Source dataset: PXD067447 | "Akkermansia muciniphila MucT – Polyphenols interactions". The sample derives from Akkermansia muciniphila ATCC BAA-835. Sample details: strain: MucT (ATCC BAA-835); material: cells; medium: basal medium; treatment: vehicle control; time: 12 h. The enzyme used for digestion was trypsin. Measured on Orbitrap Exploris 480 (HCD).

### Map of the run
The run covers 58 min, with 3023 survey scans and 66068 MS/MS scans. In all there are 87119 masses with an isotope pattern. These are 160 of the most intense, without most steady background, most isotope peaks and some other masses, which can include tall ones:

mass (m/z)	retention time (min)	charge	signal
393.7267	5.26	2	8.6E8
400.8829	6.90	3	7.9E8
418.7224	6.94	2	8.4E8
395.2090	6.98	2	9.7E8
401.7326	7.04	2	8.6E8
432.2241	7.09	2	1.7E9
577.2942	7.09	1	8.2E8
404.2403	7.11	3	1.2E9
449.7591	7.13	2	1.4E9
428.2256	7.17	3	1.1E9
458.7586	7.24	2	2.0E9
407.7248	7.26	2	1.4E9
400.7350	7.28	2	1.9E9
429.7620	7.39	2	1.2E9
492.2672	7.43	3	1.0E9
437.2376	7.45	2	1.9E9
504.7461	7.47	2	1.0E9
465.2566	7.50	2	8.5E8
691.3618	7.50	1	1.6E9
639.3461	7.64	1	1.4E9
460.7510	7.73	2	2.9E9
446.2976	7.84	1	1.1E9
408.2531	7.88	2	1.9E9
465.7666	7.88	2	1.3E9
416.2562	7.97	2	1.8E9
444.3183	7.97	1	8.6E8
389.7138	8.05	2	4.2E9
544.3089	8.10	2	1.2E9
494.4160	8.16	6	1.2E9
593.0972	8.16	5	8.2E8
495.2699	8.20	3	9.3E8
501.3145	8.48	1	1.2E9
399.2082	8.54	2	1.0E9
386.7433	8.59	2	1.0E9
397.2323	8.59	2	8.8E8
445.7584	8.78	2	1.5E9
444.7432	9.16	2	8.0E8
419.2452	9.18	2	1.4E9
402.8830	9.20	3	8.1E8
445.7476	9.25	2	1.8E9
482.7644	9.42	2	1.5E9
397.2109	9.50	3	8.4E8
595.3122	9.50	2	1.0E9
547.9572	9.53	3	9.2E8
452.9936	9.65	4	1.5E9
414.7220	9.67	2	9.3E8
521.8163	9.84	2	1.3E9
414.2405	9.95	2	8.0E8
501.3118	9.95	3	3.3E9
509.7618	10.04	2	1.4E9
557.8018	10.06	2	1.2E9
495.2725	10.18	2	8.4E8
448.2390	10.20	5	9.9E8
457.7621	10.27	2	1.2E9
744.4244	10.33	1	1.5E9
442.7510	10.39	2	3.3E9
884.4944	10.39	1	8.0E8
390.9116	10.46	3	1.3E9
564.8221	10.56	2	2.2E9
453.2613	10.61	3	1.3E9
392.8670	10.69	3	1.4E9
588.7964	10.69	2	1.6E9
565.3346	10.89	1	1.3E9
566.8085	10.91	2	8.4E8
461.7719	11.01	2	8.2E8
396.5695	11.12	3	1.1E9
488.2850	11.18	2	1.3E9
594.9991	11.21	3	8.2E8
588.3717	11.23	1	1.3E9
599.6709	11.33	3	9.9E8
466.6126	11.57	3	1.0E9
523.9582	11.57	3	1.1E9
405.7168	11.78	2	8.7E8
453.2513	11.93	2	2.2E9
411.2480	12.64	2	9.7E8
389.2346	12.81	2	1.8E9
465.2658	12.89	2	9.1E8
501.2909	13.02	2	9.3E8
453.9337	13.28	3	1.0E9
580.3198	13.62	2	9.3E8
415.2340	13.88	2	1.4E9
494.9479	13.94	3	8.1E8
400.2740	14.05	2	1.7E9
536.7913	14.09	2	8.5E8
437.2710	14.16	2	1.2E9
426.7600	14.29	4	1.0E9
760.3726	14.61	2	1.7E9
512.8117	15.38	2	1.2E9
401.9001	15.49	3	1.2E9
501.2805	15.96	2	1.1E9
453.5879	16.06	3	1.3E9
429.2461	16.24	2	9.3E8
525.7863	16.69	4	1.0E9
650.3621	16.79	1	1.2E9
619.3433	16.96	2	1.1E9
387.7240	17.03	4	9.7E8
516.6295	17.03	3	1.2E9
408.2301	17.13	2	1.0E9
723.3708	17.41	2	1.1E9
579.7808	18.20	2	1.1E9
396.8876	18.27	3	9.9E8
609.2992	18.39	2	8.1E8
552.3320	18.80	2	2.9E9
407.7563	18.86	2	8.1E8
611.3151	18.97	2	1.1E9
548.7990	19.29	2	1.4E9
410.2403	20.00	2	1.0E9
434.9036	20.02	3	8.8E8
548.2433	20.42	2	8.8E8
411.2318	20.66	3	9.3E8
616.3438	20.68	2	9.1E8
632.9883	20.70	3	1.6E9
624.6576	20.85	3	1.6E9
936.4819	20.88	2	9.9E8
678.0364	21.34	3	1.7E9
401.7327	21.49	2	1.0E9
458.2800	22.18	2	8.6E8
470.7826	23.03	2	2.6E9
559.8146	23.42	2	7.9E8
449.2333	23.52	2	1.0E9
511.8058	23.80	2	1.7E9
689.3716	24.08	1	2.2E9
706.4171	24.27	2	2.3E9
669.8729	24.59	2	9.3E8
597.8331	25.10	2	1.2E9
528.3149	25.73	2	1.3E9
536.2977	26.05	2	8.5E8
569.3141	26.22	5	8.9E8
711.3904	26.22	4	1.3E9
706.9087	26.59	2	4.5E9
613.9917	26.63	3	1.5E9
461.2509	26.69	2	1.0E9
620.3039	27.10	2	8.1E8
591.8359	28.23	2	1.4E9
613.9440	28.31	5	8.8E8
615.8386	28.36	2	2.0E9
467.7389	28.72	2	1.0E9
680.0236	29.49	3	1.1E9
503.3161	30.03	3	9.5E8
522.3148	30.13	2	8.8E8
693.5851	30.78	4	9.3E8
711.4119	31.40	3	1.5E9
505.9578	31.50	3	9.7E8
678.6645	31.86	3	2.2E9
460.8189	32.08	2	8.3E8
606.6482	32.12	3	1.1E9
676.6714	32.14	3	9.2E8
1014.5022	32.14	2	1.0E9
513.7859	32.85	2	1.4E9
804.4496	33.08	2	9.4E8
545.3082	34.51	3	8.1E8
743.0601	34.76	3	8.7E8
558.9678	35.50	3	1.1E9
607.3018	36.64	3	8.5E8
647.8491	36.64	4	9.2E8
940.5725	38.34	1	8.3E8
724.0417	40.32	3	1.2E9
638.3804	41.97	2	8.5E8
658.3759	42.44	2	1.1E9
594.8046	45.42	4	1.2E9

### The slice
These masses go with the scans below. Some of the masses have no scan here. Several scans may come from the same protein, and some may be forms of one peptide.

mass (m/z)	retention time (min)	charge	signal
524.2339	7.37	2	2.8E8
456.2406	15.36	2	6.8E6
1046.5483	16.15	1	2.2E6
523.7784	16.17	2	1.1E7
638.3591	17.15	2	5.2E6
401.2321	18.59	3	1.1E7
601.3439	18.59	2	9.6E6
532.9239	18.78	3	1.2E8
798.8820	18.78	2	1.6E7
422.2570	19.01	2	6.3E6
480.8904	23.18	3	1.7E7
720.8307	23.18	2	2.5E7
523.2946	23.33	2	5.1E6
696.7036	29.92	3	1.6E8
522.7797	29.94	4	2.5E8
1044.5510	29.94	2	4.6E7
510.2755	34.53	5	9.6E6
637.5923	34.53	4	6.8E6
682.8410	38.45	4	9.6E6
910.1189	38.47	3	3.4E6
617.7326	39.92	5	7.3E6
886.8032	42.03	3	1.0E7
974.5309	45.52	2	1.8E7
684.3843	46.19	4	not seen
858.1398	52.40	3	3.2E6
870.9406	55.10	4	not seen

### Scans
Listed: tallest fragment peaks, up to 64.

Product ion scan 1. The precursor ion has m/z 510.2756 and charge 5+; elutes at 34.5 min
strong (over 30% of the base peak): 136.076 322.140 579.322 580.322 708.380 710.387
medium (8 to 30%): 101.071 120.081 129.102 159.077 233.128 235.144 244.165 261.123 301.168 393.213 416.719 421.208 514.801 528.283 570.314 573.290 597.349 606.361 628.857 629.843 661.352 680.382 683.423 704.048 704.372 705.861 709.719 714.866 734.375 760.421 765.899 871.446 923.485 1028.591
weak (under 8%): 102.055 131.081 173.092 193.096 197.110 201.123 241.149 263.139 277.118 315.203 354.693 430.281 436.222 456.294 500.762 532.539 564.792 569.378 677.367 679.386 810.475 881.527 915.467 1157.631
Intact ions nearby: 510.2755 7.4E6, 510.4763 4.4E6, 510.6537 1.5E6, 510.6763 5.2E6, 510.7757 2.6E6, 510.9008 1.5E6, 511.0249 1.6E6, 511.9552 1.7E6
Ranked matches: {"TGYVPGRTPAQYVEFFKKYAPK": "99%"}
Annotated peaks: 101.071 = imm Q; 102.055 = imm E; 120.081 = imm F; 129.102 = y1-H2O; 131.081 = a2; 136.076 = imm Y; 159.077 = b2; 235.144 = internal YV-CO; 244.165 = y2; 263.139 = internal YV; 277.118 = internal EF; 315.203 = y3; 322.140 = b3; 393.213 = a4; 416.719 = b8++; 421.208 = b4; 500.762 = b10++; 514.801 = y8++; 564.792 = b11++; 570.314 = y9-H2O++; 579.322 = y9++; 580.322 = internal PGRTPA; 606.361 = y5; 628.857 = y10++; 677.367 = y17+++; 709.719 = y18+++; 710.387 = y11++; 765.899 = y12-NH3++; 881.527 = y7; 1028.591 = y8; 1157.631 = y9

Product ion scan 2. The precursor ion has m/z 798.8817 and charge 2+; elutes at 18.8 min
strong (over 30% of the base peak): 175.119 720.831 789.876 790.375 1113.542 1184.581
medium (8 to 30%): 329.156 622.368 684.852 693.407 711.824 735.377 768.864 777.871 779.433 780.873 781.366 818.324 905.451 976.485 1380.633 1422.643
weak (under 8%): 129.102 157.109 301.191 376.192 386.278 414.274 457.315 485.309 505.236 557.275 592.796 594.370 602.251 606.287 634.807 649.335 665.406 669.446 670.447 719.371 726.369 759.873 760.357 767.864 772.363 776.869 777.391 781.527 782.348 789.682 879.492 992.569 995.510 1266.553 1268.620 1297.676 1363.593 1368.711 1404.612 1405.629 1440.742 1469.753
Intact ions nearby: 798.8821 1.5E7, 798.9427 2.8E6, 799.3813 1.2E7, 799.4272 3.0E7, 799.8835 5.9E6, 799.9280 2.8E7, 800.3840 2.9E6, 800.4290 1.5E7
Ranked matches: {"RGDSGETDLMFGRR": "90%"}
Annotated peaks: 157.109 = y1-H2O; 175.119 = y1; 329.156 = b3; 602.251 = b6; 634.807 = y11++; 711.824 = b13++; 720.831 = y13++; 779.433 = y6; 789.876 = precursor-H2O++; 790.375 = precursor-NH3++; 818.324 = b8; 995.510 = y8; 1266.553 = b12; 1268.620 = y11; 1405.629 = b13-NH3; 1422.643 = b13
Probable co-eluting peptide: KTAIAHAWLTEGSGR (2+, m/z 799.43): 376.192 = y4; 414.274 = b4; 485.309 = b5; 505.236 = y5; 606.287 = y6; 622.368 = b6; 693.407 = b7; 719.371 = y7; 905.451 = y8; 976.485 = y9; 992.569 = b9; 1113.542 = y10; 1184.581 = y11; 1469.753 = y14

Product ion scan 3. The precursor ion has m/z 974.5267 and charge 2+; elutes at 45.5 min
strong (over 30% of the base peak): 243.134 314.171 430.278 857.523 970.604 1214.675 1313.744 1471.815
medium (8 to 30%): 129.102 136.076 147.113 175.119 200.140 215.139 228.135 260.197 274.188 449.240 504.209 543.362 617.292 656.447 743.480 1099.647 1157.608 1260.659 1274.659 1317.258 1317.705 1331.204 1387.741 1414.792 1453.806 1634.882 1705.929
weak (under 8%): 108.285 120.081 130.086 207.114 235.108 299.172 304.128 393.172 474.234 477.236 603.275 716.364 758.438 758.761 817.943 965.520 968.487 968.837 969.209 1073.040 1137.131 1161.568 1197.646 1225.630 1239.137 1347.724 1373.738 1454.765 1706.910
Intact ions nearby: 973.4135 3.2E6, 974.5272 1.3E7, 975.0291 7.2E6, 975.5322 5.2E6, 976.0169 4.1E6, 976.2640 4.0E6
Ranked matches: {"IEAYGTVDELNSLIGVVR": "99%"}
Annotated peaks: 136.076 = imm Y; 175.119 = y1; 200.140 = internal LN-CO; 207.114 = internal AY-CO; 215.139 = a2; 228.135 = internal LN; 235.108 = internal AY; 243.134 = b2; 274.188 = y2; 314.171 = b3; 430.278 = y4; 449.240 = a4; 477.236 = b4; 543.362 = y5; 617.292 = b6-H2O; 656.447 = y6; 716.364 = b7-H2O; 743.480 = y7; 817.943 = y15++; 857.523 = y8; 965.520 = precursor-H2O++; 970.604 = y9; 1099.647 = y10; 1197.646 = y11-NH3; 1214.675 = y11; 1313.744 = y12; 1414.792 = y13; 1453.806 = y14-H2O; 1471.815 = y14; 1634.882 = y15; 1705.929 = y16

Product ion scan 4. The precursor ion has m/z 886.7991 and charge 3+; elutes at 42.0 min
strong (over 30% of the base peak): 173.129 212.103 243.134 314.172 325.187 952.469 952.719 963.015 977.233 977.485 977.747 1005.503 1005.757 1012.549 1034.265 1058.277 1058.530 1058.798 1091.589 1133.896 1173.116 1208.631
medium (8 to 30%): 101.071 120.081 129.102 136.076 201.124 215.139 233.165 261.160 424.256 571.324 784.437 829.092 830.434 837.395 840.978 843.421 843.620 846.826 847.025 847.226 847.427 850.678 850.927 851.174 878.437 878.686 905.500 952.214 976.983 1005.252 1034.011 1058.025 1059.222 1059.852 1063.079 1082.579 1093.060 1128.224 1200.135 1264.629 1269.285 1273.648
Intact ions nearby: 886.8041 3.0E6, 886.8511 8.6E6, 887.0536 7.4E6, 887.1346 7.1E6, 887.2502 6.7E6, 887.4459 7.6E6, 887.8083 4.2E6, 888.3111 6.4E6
Relative to scan 3, the neutral mass is about 710.34 Da heavier. The peaks in common include scan 3's b2 and b3. Shifted by that mass, divided by the ion's charge: that scan's y15++ to 1173.116 (y22++ here).
Ranked matches: {"IEAYGTVDELNSLIGVVRHSGVSSR": "90%"}
Annotated peaks: 136.076 = imm Y; 215.139 = a2; 243.134 = b2; 314.172 = b3; 784.437 = y15++; 840.978 = y16++; 905.500 = y17++; 963.015 = y18++; 1012.549 = y19++; 1063.079 = y20++; 1082.579 = y21-H2O++; 1091.589 = y21++; 1173.116 = y22++; 1208.631 = y23++

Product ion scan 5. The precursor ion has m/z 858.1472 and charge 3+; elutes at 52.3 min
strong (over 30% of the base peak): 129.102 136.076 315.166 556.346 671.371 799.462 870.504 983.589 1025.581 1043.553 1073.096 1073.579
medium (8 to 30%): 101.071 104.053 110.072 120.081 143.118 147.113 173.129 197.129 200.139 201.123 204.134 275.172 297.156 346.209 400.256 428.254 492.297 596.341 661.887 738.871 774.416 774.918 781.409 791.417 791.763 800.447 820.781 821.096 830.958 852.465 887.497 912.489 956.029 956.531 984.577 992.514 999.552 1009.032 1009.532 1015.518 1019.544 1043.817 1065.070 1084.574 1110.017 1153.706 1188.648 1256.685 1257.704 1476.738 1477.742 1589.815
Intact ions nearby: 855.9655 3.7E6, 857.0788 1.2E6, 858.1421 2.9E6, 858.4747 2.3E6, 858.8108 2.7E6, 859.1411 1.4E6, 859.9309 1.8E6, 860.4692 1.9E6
Ranked matches: {"LSNIFSHILYQCGLIAKDPLAAGK": "90%"}
Annotated peaks: 101.071 = imm Q; 110.072 = imm H; 120.081 = imm F; 129.102 = y1-H2O; 136.076 = imm Y; 147.113 = y1; 173.129 = a2; 200.139 = internal AK; 201.123 = b2; 204.134 = y2; 275.172 = y3; 297.156 = b3-H2O; 315.166 = b3; 346.209 = y4; 400.256 = a4; 428.254 = b4; 492.297 = y10++; 556.346 = y6; 671.371 = y7; 738.871 = b13++; 774.416 = y15++; 774.918 = y15++ isotope; 781.409 = b7-H2O; 799.462 = y8; 830.958 = y16++; 852.465 = precursor-NH3+++; 870.504 = y9; 887.497 = y17++; 912.489 = b8; 956.029 = y18++; 956.531 = y18++ isotope; 983.589 = y10; 999.552 = y19++; 1009.032 = b18++; 1009.532 = b18++ isotope; 1025.581 = b9; 1073.096 = y20++; 1153.706 = y12; 1188.648 = b10; 1256.685 = y13; 1476.738 = b13; 1477.742 = b13 isotope; 1589.815 = b14

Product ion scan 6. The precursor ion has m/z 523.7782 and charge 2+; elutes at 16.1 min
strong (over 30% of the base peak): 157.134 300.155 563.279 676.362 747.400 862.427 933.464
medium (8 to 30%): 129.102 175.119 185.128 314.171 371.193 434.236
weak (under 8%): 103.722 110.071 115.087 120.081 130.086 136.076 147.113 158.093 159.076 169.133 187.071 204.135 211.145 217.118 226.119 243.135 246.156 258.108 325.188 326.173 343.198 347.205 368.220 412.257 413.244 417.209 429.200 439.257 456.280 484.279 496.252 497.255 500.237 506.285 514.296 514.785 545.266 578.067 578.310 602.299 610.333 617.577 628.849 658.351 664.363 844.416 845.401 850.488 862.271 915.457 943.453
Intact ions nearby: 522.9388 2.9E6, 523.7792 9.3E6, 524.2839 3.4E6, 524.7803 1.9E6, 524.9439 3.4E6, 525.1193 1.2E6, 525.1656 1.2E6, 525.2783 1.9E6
Ranked matches: {"LADALESTAR": "99%"}
Annotated peaks: 157.134 = a2; 158.093 = y1-NH3; 159.076 = internal AD-CO; 175.119 = y1; 185.128 = b2; 187.071 = internal AD; 243.135 = internal LE; 246.156 = y2; 258.108 = internal ADA; 300.155 = b3; 314.171 = internal ALE; 343.198 = a4; 347.205 = y3; 371.193 = b4; 417.209 = y4-NH3; 429.200 = internal DALE; 434.236 = y4; 456.280 = a5; 484.279 = b5; 545.266 = y5-H2O; 563.279 = y5; 658.351 = y6-H2O; 676.362 = y6; 747.400 = y7; 844.416 = y8-H2O; 845.401 = y8-NH3; 862.427 = y8; 915.457 = y9-H2O; 933.464 = y9

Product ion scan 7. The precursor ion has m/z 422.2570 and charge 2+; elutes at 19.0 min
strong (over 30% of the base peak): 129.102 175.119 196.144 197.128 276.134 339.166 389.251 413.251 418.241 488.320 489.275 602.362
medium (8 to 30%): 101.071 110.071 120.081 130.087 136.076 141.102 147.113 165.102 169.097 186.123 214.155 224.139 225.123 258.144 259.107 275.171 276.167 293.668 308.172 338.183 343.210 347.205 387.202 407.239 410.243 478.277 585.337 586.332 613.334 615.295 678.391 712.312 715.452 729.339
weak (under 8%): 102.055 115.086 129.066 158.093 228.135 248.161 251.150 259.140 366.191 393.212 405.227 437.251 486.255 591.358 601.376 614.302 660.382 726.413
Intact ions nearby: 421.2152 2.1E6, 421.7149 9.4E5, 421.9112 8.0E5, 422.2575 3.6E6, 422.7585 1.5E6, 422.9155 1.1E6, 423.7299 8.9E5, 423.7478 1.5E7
Ranked matches: {"QLNVLTR": "99%"}
Annotated peaks: 101.071 = a1; 158.093 = y1-NH3; 175.119 = y1; 214.155 = a2; 224.139 = b2-H2O; 225.123 = b2-NH3; 228.135 = internal LN; 259.140 = y2-NH3; 276.167 = y2; 338.183 = b3-H2O; 339.166 = b3-NH3; 389.251 = y3; 413.251 = precursor-H2O++; 437.251 = b4-H2O; 488.320 = y4; 585.337 = y5-NH3; 602.362 = y5; 715.452 = y6
Probable co-eluting peptide: GLHVALSPAATAR (3+, m/z 421.91): 308.172 = b3; 347.205 = y3; 407.239 = b4; 418.241 = y4; 478.277 = b5; 489.275 = y5; 586.332 = y6; 591.358 = b6; 678.391 = b7

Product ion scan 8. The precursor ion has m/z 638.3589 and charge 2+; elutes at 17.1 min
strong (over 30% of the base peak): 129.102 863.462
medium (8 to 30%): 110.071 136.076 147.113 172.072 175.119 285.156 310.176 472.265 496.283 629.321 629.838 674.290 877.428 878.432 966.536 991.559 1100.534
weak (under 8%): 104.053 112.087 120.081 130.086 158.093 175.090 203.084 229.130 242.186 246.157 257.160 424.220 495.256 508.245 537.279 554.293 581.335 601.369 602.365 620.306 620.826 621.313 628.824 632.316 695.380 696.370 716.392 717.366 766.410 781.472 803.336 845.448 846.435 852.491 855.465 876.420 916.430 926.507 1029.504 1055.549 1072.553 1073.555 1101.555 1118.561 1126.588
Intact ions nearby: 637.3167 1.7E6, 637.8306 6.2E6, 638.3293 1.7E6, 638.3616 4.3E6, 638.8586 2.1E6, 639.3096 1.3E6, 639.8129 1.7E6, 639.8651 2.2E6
Ranked matches: {"NGLKPASIANYK": "99%"}
Annotated peaks: 129.102 = y1-H2O; 130.086 = y1-NH3; 136.076 = imm Y; 147.113 = y1; 172.072 = b2; 242.186 = internal LK; 257.160 = a3; 285.156 = b3; 310.176 = y2; 424.220 = y3; 495.256 = y4; 496.283 = y9++; 554.293 = internal PASIAN; 581.335 = b6; 629.838 = precursor-NH3++; 766.410 = y7; 845.448 = y8-H2O; 846.435 = y8-NH3; 852.491 = b9; 863.462 = y8; 966.536 = b10; 991.559 = y9
Probable co-eluting peptide: MAEARDELLAR (2+, m/z 637.83): 175.119 = y1; 203.084 = b2; 246.157 = y2; 601.369 = y5; 674.290 = b6; 716.392 = y6; 803.336 = b7; 1029.504 = b9; 1100.534 = b10

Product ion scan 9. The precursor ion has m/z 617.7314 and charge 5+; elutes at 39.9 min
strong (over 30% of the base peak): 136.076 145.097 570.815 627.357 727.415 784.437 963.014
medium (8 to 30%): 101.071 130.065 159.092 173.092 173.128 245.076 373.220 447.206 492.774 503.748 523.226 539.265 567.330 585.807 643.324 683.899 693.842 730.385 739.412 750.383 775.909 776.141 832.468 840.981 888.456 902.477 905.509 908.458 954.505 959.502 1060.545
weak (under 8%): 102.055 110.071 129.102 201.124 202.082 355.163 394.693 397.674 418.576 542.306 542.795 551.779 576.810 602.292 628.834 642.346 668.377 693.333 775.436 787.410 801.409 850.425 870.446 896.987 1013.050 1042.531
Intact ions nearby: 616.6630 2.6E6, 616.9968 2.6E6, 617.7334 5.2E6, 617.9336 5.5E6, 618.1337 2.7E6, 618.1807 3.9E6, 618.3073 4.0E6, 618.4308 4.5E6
Ranked matches: {"TAPRIEAYGTVDELNSLIGVVRHSGVSSR isolated at M+1": "99%"}
Annotated peaks: 102.055 = imm E; 110.071 = imm H; 136.076 = imm Y; 145.097 = a2; 173.092 = b2; 173.128 = internal TV-CO; 201.124 = internal TV; 202.082 = internal NS; 245.076 = internal DE; 418.576 = y12+++; 492.774 = y9++; 542.306 = y10++; 567.330 = internal PRIEA; 570.815 = y11++; 627.357 = y12++; 642.346 = y18+++; 668.377 = b6; 683.899 = y13++; 693.333 = b13-H2O++; 693.842 = b13-NH3++; 727.415 = y14++; 730.385 = internal PRIEAY; 739.412 = b7; 750.383 = b14-NH3++; 775.436 = y15-H2O++; 784.437 = y15++; 832.468 = y16-NH3++; 840.981 = y16++; 850.425 = b16-H2O++; 896.987 = y17-NH3++; 902.477 = b8; 905.509 = y17++; 954.505 = y18-NH3++; 959.502 = b9; 963.014 = y18++; 1042.531 = b10-H2O; 1060.545 = b10

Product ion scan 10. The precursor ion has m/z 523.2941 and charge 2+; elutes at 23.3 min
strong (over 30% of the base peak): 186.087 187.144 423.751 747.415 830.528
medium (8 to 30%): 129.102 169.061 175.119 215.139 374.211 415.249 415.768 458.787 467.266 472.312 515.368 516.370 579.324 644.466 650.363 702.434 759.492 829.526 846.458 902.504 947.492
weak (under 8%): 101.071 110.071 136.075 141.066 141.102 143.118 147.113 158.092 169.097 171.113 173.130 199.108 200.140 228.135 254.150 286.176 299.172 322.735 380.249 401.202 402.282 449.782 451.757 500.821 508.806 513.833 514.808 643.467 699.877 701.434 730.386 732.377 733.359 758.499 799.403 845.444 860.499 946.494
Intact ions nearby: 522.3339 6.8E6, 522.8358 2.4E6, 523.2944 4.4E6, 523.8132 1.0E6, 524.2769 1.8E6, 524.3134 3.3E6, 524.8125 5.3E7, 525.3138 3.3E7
Ranked matches: {"ANLPAYQLR": "99%"}
Annotated peaks: 101.071 = imm Q; 136.075 = imm Y; 158.092 = a2; 169.061 = b2-NH3; 175.119 = y1; 186.087 = b2; 299.172 = b3; 374.211 = y6++; 579.324 = y4; 650.363 = y5; 730.386 = y6-NH3; 747.415 = y6; 860.499 = y7

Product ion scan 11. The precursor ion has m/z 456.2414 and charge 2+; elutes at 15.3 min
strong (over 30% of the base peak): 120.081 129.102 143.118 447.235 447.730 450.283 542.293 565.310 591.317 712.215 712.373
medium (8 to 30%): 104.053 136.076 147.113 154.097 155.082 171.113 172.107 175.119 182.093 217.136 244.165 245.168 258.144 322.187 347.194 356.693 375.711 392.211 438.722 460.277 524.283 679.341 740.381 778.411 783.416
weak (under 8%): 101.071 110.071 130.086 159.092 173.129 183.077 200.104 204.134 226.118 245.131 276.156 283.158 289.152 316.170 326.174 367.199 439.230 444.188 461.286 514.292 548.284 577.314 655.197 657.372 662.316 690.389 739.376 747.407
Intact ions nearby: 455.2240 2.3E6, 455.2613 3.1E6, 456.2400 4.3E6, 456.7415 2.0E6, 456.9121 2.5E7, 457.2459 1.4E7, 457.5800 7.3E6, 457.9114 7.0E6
Ranked matches: {"QAFDKFR": "99%"}
Annotated peaks: 101.071 = a1; 120.081 = imm F; 172.107 = a2; 175.119 = y1; 182.093 = b2-H2O; 183.077 = b2-NH3; 200.104 = b2; 283.158 = y4++; 322.187 = y2; 356.693 = y5++; 392.211 = y6++; 444.188 = b4-H2O; 447.235 = precursor-H2O++; 447.730 = precursor-NH3++; 450.283 = y3; 548.284 = y4-NH3; 565.310 = y4; 712.373 = y5; 783.416 = y6
Probable co-eluting peptide: KKSDYGVMLAEK (3+, m/z 456.91): 147.113 = y1; 276.156 = y2; 347.194 = y3; 460.277 = y4; 591.317 = y5; 679.341 = b6; 690.389 = y6; 747.407 = y7; 778.411 = b7

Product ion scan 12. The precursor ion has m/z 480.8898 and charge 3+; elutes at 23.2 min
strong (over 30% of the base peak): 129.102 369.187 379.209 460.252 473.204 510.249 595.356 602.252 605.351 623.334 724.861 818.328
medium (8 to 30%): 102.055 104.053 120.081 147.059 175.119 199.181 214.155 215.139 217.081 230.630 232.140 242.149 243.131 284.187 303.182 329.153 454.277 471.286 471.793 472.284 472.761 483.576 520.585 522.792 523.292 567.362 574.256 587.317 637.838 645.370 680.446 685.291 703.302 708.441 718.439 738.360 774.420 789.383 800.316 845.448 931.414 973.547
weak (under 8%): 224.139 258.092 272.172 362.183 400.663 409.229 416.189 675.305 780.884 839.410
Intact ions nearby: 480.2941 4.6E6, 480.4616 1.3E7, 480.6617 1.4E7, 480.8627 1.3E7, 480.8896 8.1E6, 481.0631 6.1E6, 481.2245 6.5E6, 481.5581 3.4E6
Compared with scan 2, the neutral mass is about 156.10 Da lighter. Recurring here: that scan's b3, b6, b8 and y1. Shifted by that mass: scan 2's y6 to 623.334 (y5 here), y8 to 839.410 (y7 here).
Ranked matches: {"RGDSGETDLMFGR": "99%"}
Annotated peaks: 102.055 = imm E; 104.053 = imm M; 120.081 = imm F; 175.119 = y1; 217.081 = internal TD; 232.140 = y2; 329.153 = b3; 362.183 = y3-NH3; 379.209 = y3; 400.663 = b8-H2O++; 416.189 = b4; 510.249 = y4; 574.256 = a6; 602.252 = b6; 623.334 = y5; 675.305 = a7; 685.291 = b7-H2O; 703.302 = b7; 738.360 = y6; 800.316 = b8-H2O; 818.328 = b8; 839.410 = y7; 931.414 = b9

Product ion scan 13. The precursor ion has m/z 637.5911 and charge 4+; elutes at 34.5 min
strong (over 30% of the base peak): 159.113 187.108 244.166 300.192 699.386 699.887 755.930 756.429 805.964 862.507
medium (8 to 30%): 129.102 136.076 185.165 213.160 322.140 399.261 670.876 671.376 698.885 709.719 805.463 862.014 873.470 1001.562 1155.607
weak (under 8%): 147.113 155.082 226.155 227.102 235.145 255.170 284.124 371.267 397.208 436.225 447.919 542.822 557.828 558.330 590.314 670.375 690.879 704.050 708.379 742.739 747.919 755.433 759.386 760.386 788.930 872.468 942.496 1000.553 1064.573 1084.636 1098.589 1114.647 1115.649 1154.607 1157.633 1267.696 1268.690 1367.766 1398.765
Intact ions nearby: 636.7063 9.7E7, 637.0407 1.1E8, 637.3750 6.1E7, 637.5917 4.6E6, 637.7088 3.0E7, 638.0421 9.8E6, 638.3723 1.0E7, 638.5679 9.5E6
The same neutral mass as scan 1, in a different charge state and at about the same time. The peaks in common include that scan's b3, y2, y9 and y18+++.
Ranked matches: {"TGYVPGRTPAQYVEFFKKYAPK": "90%"}
Annotated peaks: 129.102 = y1-H2O; 136.076 = imm Y; 147.113 = y1; 226.155 = y2-H2O; 244.166 = y2; 322.140 = b3; 709.719 = y18+++; 742.739 = y19+++; 760.386 = b14++; 1157.633 = y9
Probable co-eluting peptide: SVIVIGPELKLNQCGLPK (3+, m/z 636.71): 187.108 = b2; 300.192 = b3; 399.261 = b4; 759.386 = y7; 872.468 = y8

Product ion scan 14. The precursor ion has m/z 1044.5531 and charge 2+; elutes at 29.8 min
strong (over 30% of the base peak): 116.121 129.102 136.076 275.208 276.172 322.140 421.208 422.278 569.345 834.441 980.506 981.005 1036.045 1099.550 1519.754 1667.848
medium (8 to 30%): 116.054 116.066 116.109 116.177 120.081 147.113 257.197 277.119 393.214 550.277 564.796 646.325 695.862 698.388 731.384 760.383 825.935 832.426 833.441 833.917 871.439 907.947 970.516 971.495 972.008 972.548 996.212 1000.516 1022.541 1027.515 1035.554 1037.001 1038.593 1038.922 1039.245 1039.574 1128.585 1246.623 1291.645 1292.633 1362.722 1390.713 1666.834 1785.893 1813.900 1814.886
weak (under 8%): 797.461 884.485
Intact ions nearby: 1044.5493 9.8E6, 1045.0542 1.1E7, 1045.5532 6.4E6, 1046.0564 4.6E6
Compared with scan 13, the neutral mass is about 459.24 Da lighter. The peaks in common include that scan's b3, b14++ and y1. Moved by the same mass: scan 13's y9 to 698.388 (y5 here).
Ranked matches: {"TGYVPGRTPAQYVEFFKK": "99%"}
Annotated peaks: 120.081 = imm F; 129.102 = y1-H2O; 136.076 = imm Y; 147.113 = y1; 257.197 = y2-H2O; 275.208 = y2; 276.172 = internal FK; 277.119 = internal EF; 322.140 = b3; 393.214 = a4; 421.208 = b4; 422.278 = y3; 564.796 = b11++; 569.345 = y4; 646.325 = b12++; 695.862 = b13++; 698.388 = y5; 731.384 = b7; 760.383 = b14++; 797.461 = y6; 825.935 = y14-NH3++; 832.426 = b8; 833.917 = b15++; 834.441 = y14++; 971.495 = b17++; 1000.516 = b10; 1035.554 = precursor-H2O++; 1036.045 = precursor-NH3++; 1128.585 = b11; 1291.645 = b12; 1362.722 = a13; 1390.713 = b13; 1519.754 = b14; 1666.834 = b15; 1667.848 = b15 isotope; 1785.893 = a16; 1813.900 = b16

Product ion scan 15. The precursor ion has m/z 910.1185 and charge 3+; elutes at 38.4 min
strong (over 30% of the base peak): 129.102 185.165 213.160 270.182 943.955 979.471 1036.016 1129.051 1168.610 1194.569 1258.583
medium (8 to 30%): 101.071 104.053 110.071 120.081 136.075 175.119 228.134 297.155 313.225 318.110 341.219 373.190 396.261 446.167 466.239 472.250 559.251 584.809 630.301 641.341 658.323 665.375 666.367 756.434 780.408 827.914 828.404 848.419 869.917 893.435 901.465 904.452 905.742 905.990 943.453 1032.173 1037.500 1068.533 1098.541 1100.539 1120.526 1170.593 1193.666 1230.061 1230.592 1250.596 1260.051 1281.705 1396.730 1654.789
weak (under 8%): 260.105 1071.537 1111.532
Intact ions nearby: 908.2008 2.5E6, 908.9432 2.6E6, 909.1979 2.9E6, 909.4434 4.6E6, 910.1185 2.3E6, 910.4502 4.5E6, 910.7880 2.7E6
Ranked matches: {"LVGAMGELATMEEDLPKYDAKGYAR": "99%"}
Annotated peaks: 104.053 = imm M; 136.075 = imm Y; 175.119 = y1; 185.165 = a2; 213.160 = b2; 228.134 = internal VGA; 260.105 = internal GAM; 270.182 = b3; 313.225 = a4; 318.110 = internal MGE; 341.219 = b4; 466.239 = y4; 472.250 = b5; 584.809 = y10++; 641.341 = y11++; 658.323 = b7; 665.375 = y6; 780.408 = y7; 827.914 = y14++; 893.435 = b17++; 904.452 = precursor-NH3+++; 943.453 = y8; 943.955 = y16++; 979.471 = y17++; 1036.016 = y18++; 1071.537 = y9; 1100.539 = y19++; 1120.526 = y20-NH3++; 1129.051 = y20++; 1168.610 = y10; 1194.569 = y21++; 1230.061 = y22++; 1258.583 = y23++; 1281.705 = y11; 1396.730 = y12; 1654.789 = y14

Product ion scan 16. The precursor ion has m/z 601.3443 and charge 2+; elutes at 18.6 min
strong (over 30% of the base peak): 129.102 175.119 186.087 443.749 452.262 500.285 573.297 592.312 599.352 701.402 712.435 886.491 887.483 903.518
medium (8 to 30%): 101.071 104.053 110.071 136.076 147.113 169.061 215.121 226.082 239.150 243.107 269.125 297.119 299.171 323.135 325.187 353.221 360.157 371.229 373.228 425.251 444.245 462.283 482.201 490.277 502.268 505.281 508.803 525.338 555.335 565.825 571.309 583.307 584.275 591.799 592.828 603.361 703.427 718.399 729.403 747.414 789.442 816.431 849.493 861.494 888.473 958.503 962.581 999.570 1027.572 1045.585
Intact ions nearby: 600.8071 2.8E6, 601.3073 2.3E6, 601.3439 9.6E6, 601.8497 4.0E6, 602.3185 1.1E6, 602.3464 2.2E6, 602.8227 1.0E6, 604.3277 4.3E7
Compared with scan 10, the neutral mass is about 156.10 Da heavier. Recurring here: that scan's b2, b3 and y1. Moved by the same mass, divided by the ion's charge: scan 10's y6 to 903.518 (y7 here), y6++ to 452.262 (y7++ here).
Ranked matches: {"ANLPAYQLRR": "90%"}
Annotated peaks: 101.071 = imm Q; 136.076 = imm Y; 169.061 = b2-NH3; 175.119 = y1; 186.087 = b2; 299.171 = b3; 325.187 = internal NLP; 443.749 = y7-NH3++; 452.262 = y7++; 500.285 = y8-NH3++; 505.281 = b9-H2O++; 508.803 = y8++; 555.335 = y4-NH3; 565.825 = y9++; 592.828 = precursor-NH3++; 718.399 = y5-NH3; 729.403 = internal PAYQLR; 789.442 = y6-NH3; 886.491 = y7-NH3; 903.518 = y7; 999.570 = y8-NH3; 1027.572 = b9

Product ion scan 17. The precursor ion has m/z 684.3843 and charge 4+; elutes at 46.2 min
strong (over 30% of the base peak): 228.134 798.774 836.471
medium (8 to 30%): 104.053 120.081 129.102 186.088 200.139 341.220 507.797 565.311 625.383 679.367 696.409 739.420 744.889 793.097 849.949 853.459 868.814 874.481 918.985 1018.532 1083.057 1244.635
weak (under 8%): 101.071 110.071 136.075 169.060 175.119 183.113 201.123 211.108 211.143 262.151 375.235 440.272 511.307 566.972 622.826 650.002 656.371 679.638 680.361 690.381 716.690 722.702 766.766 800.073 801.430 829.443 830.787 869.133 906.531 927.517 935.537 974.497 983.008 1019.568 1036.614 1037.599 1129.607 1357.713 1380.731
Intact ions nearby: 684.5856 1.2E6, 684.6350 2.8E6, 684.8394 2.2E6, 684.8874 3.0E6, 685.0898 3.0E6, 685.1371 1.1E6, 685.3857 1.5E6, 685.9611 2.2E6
Ranked matches: {"INLPLDRITPLMLDDFKNHLLSR": "99%"}
Annotated peaks: 104.053 = imm M; 110.071 = imm H; 120.081 = imm F; 175.119 = y1; 183.113 = internal LS-H2O; 200.139 = a2; 201.123 = internal LS; 211.108 = b2-NH3; 211.143 = internal LP; 228.134 = b2; 262.151 = y2; 341.220 = b3; 375.235 = y3; 507.797 = y8++; 565.311 = y9++; 566.972 = y14+++; 622.826 = y10++; 625.383 = y5; 679.367 = y11++; 690.381 = y17+++; 696.409 = internal PLDRIT; 739.420 = y6; 744.889 = y12++; 798.774 = y20+++; 801.430 = y13++; 836.471 = y21+++; 849.949 = y14++; 874.481 = y22+++; 1036.614 = b9; 1129.607 = y9; 1244.635 = y10; 1357.713 = y11

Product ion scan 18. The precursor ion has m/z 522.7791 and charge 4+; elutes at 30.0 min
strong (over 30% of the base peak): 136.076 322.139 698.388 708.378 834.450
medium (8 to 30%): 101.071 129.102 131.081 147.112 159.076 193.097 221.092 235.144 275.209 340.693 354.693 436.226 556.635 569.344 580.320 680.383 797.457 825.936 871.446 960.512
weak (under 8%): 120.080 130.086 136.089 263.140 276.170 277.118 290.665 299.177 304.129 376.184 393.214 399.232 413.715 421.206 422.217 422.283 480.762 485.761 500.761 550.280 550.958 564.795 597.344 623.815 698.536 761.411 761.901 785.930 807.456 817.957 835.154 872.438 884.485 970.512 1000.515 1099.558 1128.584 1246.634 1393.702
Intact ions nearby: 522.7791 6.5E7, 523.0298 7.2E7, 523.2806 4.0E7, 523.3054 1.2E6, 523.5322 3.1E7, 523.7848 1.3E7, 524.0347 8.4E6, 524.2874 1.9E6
Same neutral mass as scan 14, at another charge and at about the same time. Shared peaks include scan 14's b11++, y1, y2, y3, y4, y5, y6 and y14++.
Ranked matches: {"TGYVPGRTPAQYVEFFKK": "99%"}
Annotated peaks: 101.071 = imm Q; 120.080 = imm F; 129.102 = y1-H2O; 130.086 = y1-NH3; 131.081 = a2; 136.076 = imm Y; 147.112 = y1; 159.076 = b2; 193.097 = internal GY-CO; 221.092 = internal GY; 235.144 = internal YV-CO; 263.140 = internal YV; 275.209 = y2; 276.170 = internal FK; 277.118 = internal EF; 304.129 = b3-H2O; 322.139 = b3; 340.693 = y5-H2O++; 376.184 = internal VEF; 393.214 = a4; 399.232 = y6++; 421.206 = b4; 422.283 = y3; 480.762 = y7++; 500.761 = b10++; 556.635 = y14+++; 564.795 = b11++; 569.344 = y4; 580.320 = y9++; 680.383 = y5-H2O; 698.388 = y5; 785.930 = y13++; 797.457 = y6; 825.936 = y14-NH3++; 834.450 = y14++; 960.512 = y7; 1000.515 = b10; 1128.584 = b11

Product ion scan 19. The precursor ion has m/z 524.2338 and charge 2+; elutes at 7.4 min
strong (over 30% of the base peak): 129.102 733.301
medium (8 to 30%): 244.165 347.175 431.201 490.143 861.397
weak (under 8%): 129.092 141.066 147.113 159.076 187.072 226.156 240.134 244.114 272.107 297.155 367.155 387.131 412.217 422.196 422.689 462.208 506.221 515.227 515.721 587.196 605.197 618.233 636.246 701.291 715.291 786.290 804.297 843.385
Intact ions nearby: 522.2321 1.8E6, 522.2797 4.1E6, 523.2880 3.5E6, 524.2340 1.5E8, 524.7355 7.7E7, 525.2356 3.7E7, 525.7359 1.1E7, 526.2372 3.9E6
Ranked matches: no peptide assigned

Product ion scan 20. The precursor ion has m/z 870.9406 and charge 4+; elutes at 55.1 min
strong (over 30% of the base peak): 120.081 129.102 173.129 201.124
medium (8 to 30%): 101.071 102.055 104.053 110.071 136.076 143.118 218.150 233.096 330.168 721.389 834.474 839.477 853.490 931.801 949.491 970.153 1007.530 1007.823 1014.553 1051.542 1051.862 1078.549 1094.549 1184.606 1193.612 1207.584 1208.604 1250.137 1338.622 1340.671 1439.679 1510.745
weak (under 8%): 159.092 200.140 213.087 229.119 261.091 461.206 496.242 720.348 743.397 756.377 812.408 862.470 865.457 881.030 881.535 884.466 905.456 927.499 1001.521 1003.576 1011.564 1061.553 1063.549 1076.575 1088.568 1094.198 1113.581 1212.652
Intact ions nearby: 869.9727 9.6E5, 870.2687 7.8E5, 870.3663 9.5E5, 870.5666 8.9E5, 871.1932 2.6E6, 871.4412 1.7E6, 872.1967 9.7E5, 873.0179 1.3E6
Ranked matches: {"TVEMLDGVQARLVGAMGELATMEEDLPKYDAK": "90%"}
Annotated peaks: 101.071 = imm Q; 102.055 = imm E; 104.053 = imm M; 129.102 = y1-H2O; 136.076 = imm Y; 173.129 = a2; 200.140 = y2-H2O; 201.124 = b2; 218.150 = y2; 229.119 = internal VE; 233.096 = internal TM; 261.091 = internal EM; 330.168 = b3; 461.206 = b4; 496.242 = y4; 720.348 = y12++; 721.389 = y6; 812.408 = y14++; 834.474 = y7; 949.491 = y8; 1063.549 = b21-NH3++; 1078.549 = y9; 1094.198 = y30+++; 1207.584 = y10; 1338.622 = y11; 1439.679 = y12; 1510.745 = y28++

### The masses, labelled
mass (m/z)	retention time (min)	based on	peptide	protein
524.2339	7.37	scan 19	unknown	-
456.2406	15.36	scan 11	QAFDKFR	Integrase family protein (B2UKS9)
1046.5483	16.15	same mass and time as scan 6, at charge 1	LADALESTAR	Integrase family protein (B2UKS9)
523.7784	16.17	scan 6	LADALESTAR	Integrase family protein (B2UKS9)
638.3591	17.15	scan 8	NGLKPASIANYK	Integrase family protein (B2UKS9)
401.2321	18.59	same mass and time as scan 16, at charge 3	ANLPAYQLRR	Integrase family protein (B2UKS9)
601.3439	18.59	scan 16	ANLPAYQLRR	Integrase family protein (B2UKS9)
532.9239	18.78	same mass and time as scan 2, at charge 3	RGDSGETDLMFGRR	Corrinoid adenosyltransferase (B2UQL0)
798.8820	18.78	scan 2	RGDSGETDLMFGRR	Corrinoid adenosyltransferase (B2UQL0)
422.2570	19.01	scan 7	QLNVLTR	Integrase family protein (B2UKS9)
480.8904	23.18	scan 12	RGDSGETDLMFGR	Corrinoid adenosyltransferase (B2UQL0)
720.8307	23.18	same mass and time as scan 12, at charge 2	RGDSGETDLMFGR	Corrinoid adenosyltransferase (B2UQL0)
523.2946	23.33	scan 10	ANLPAYQLR	Integrase family protein (B2UKS9)
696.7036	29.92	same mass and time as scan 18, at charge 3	TGYVPGRTPAQYVEFFKK	Thioredoxin domain-containing protein (B2UP96)
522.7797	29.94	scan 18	TGYVPGRTPAQYVEFFKK	Thioredoxin domain-containing protein (B2UP96)
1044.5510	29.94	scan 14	TGYVPGRTPAQYVEFFKK	Thioredoxin domain-containing protein (B2UP96)
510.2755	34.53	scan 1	TGYVPGRTPAQYVEFFKKYAPK	Thioredoxin domain-containing protein (B2UP96)
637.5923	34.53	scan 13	TGYVPGRTPAQYVEFFKKYAPK	Thioredoxin domain-containing protein (B2UP96)
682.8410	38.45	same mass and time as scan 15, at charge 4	LVGAMGELATMEEDLPKYDAKGYAR	Corrinoid adenosyltransferase (B2UQL0)
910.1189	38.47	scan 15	LVGAMGELATMEEDLPKYDAKGYAR	Corrinoid adenosyltransferase (B2UQL0)
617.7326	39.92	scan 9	TAPRIEAYGTVDELNSLIGVVRHSGVSSR isolated at M+1	Corrinoid adenosyltransferase (B2UQL0)
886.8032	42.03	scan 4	IEAYGTVDELNSLIGVVRHSGVSSR	Corrinoid adenosyltransferase (B2UQL0)
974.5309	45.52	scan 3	IEAYGTVDELNSLIGVVR	Corrinoid adenosyltransferase (B2UQL0)
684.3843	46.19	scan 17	INLPLDRITPLMLDDFKNHLLSR	Integrase family protein (B2UKS9)
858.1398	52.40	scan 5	LSNIFSHILYQCGLIAKDPLAAGK	Integrase family protein (B2UKS9)
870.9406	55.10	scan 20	TVEMLDGVQARLVGAMGELATMEEDLPKYDAK	Corrinoid adenosyltransferase (B2UQL0)

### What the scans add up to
- Scans 1, 13, 14 and 18: 2 peptides of Thioredoxin domain-containing protein (Amuc_2057, B2UP96). These scans cover residues 141-162 of its 167 residues.
- Scans 2, 3, 4, 9, 12, 15 and 20: 7 peptides of Corrinoid adenosyltransferase (Amuc_0913, B2UQL0). These scans cover residues 7-20 and 24-88 of its 185 residues.
- Scans 5, 6, 7, 8, 10, 11, 16 and 17: 8 peptides of Integrase family protein (Amuc_1378, B2UKS9). These scans cover residues 55-61, 71-90, 123-141, 148-170 and 318-341 of its 416 residues.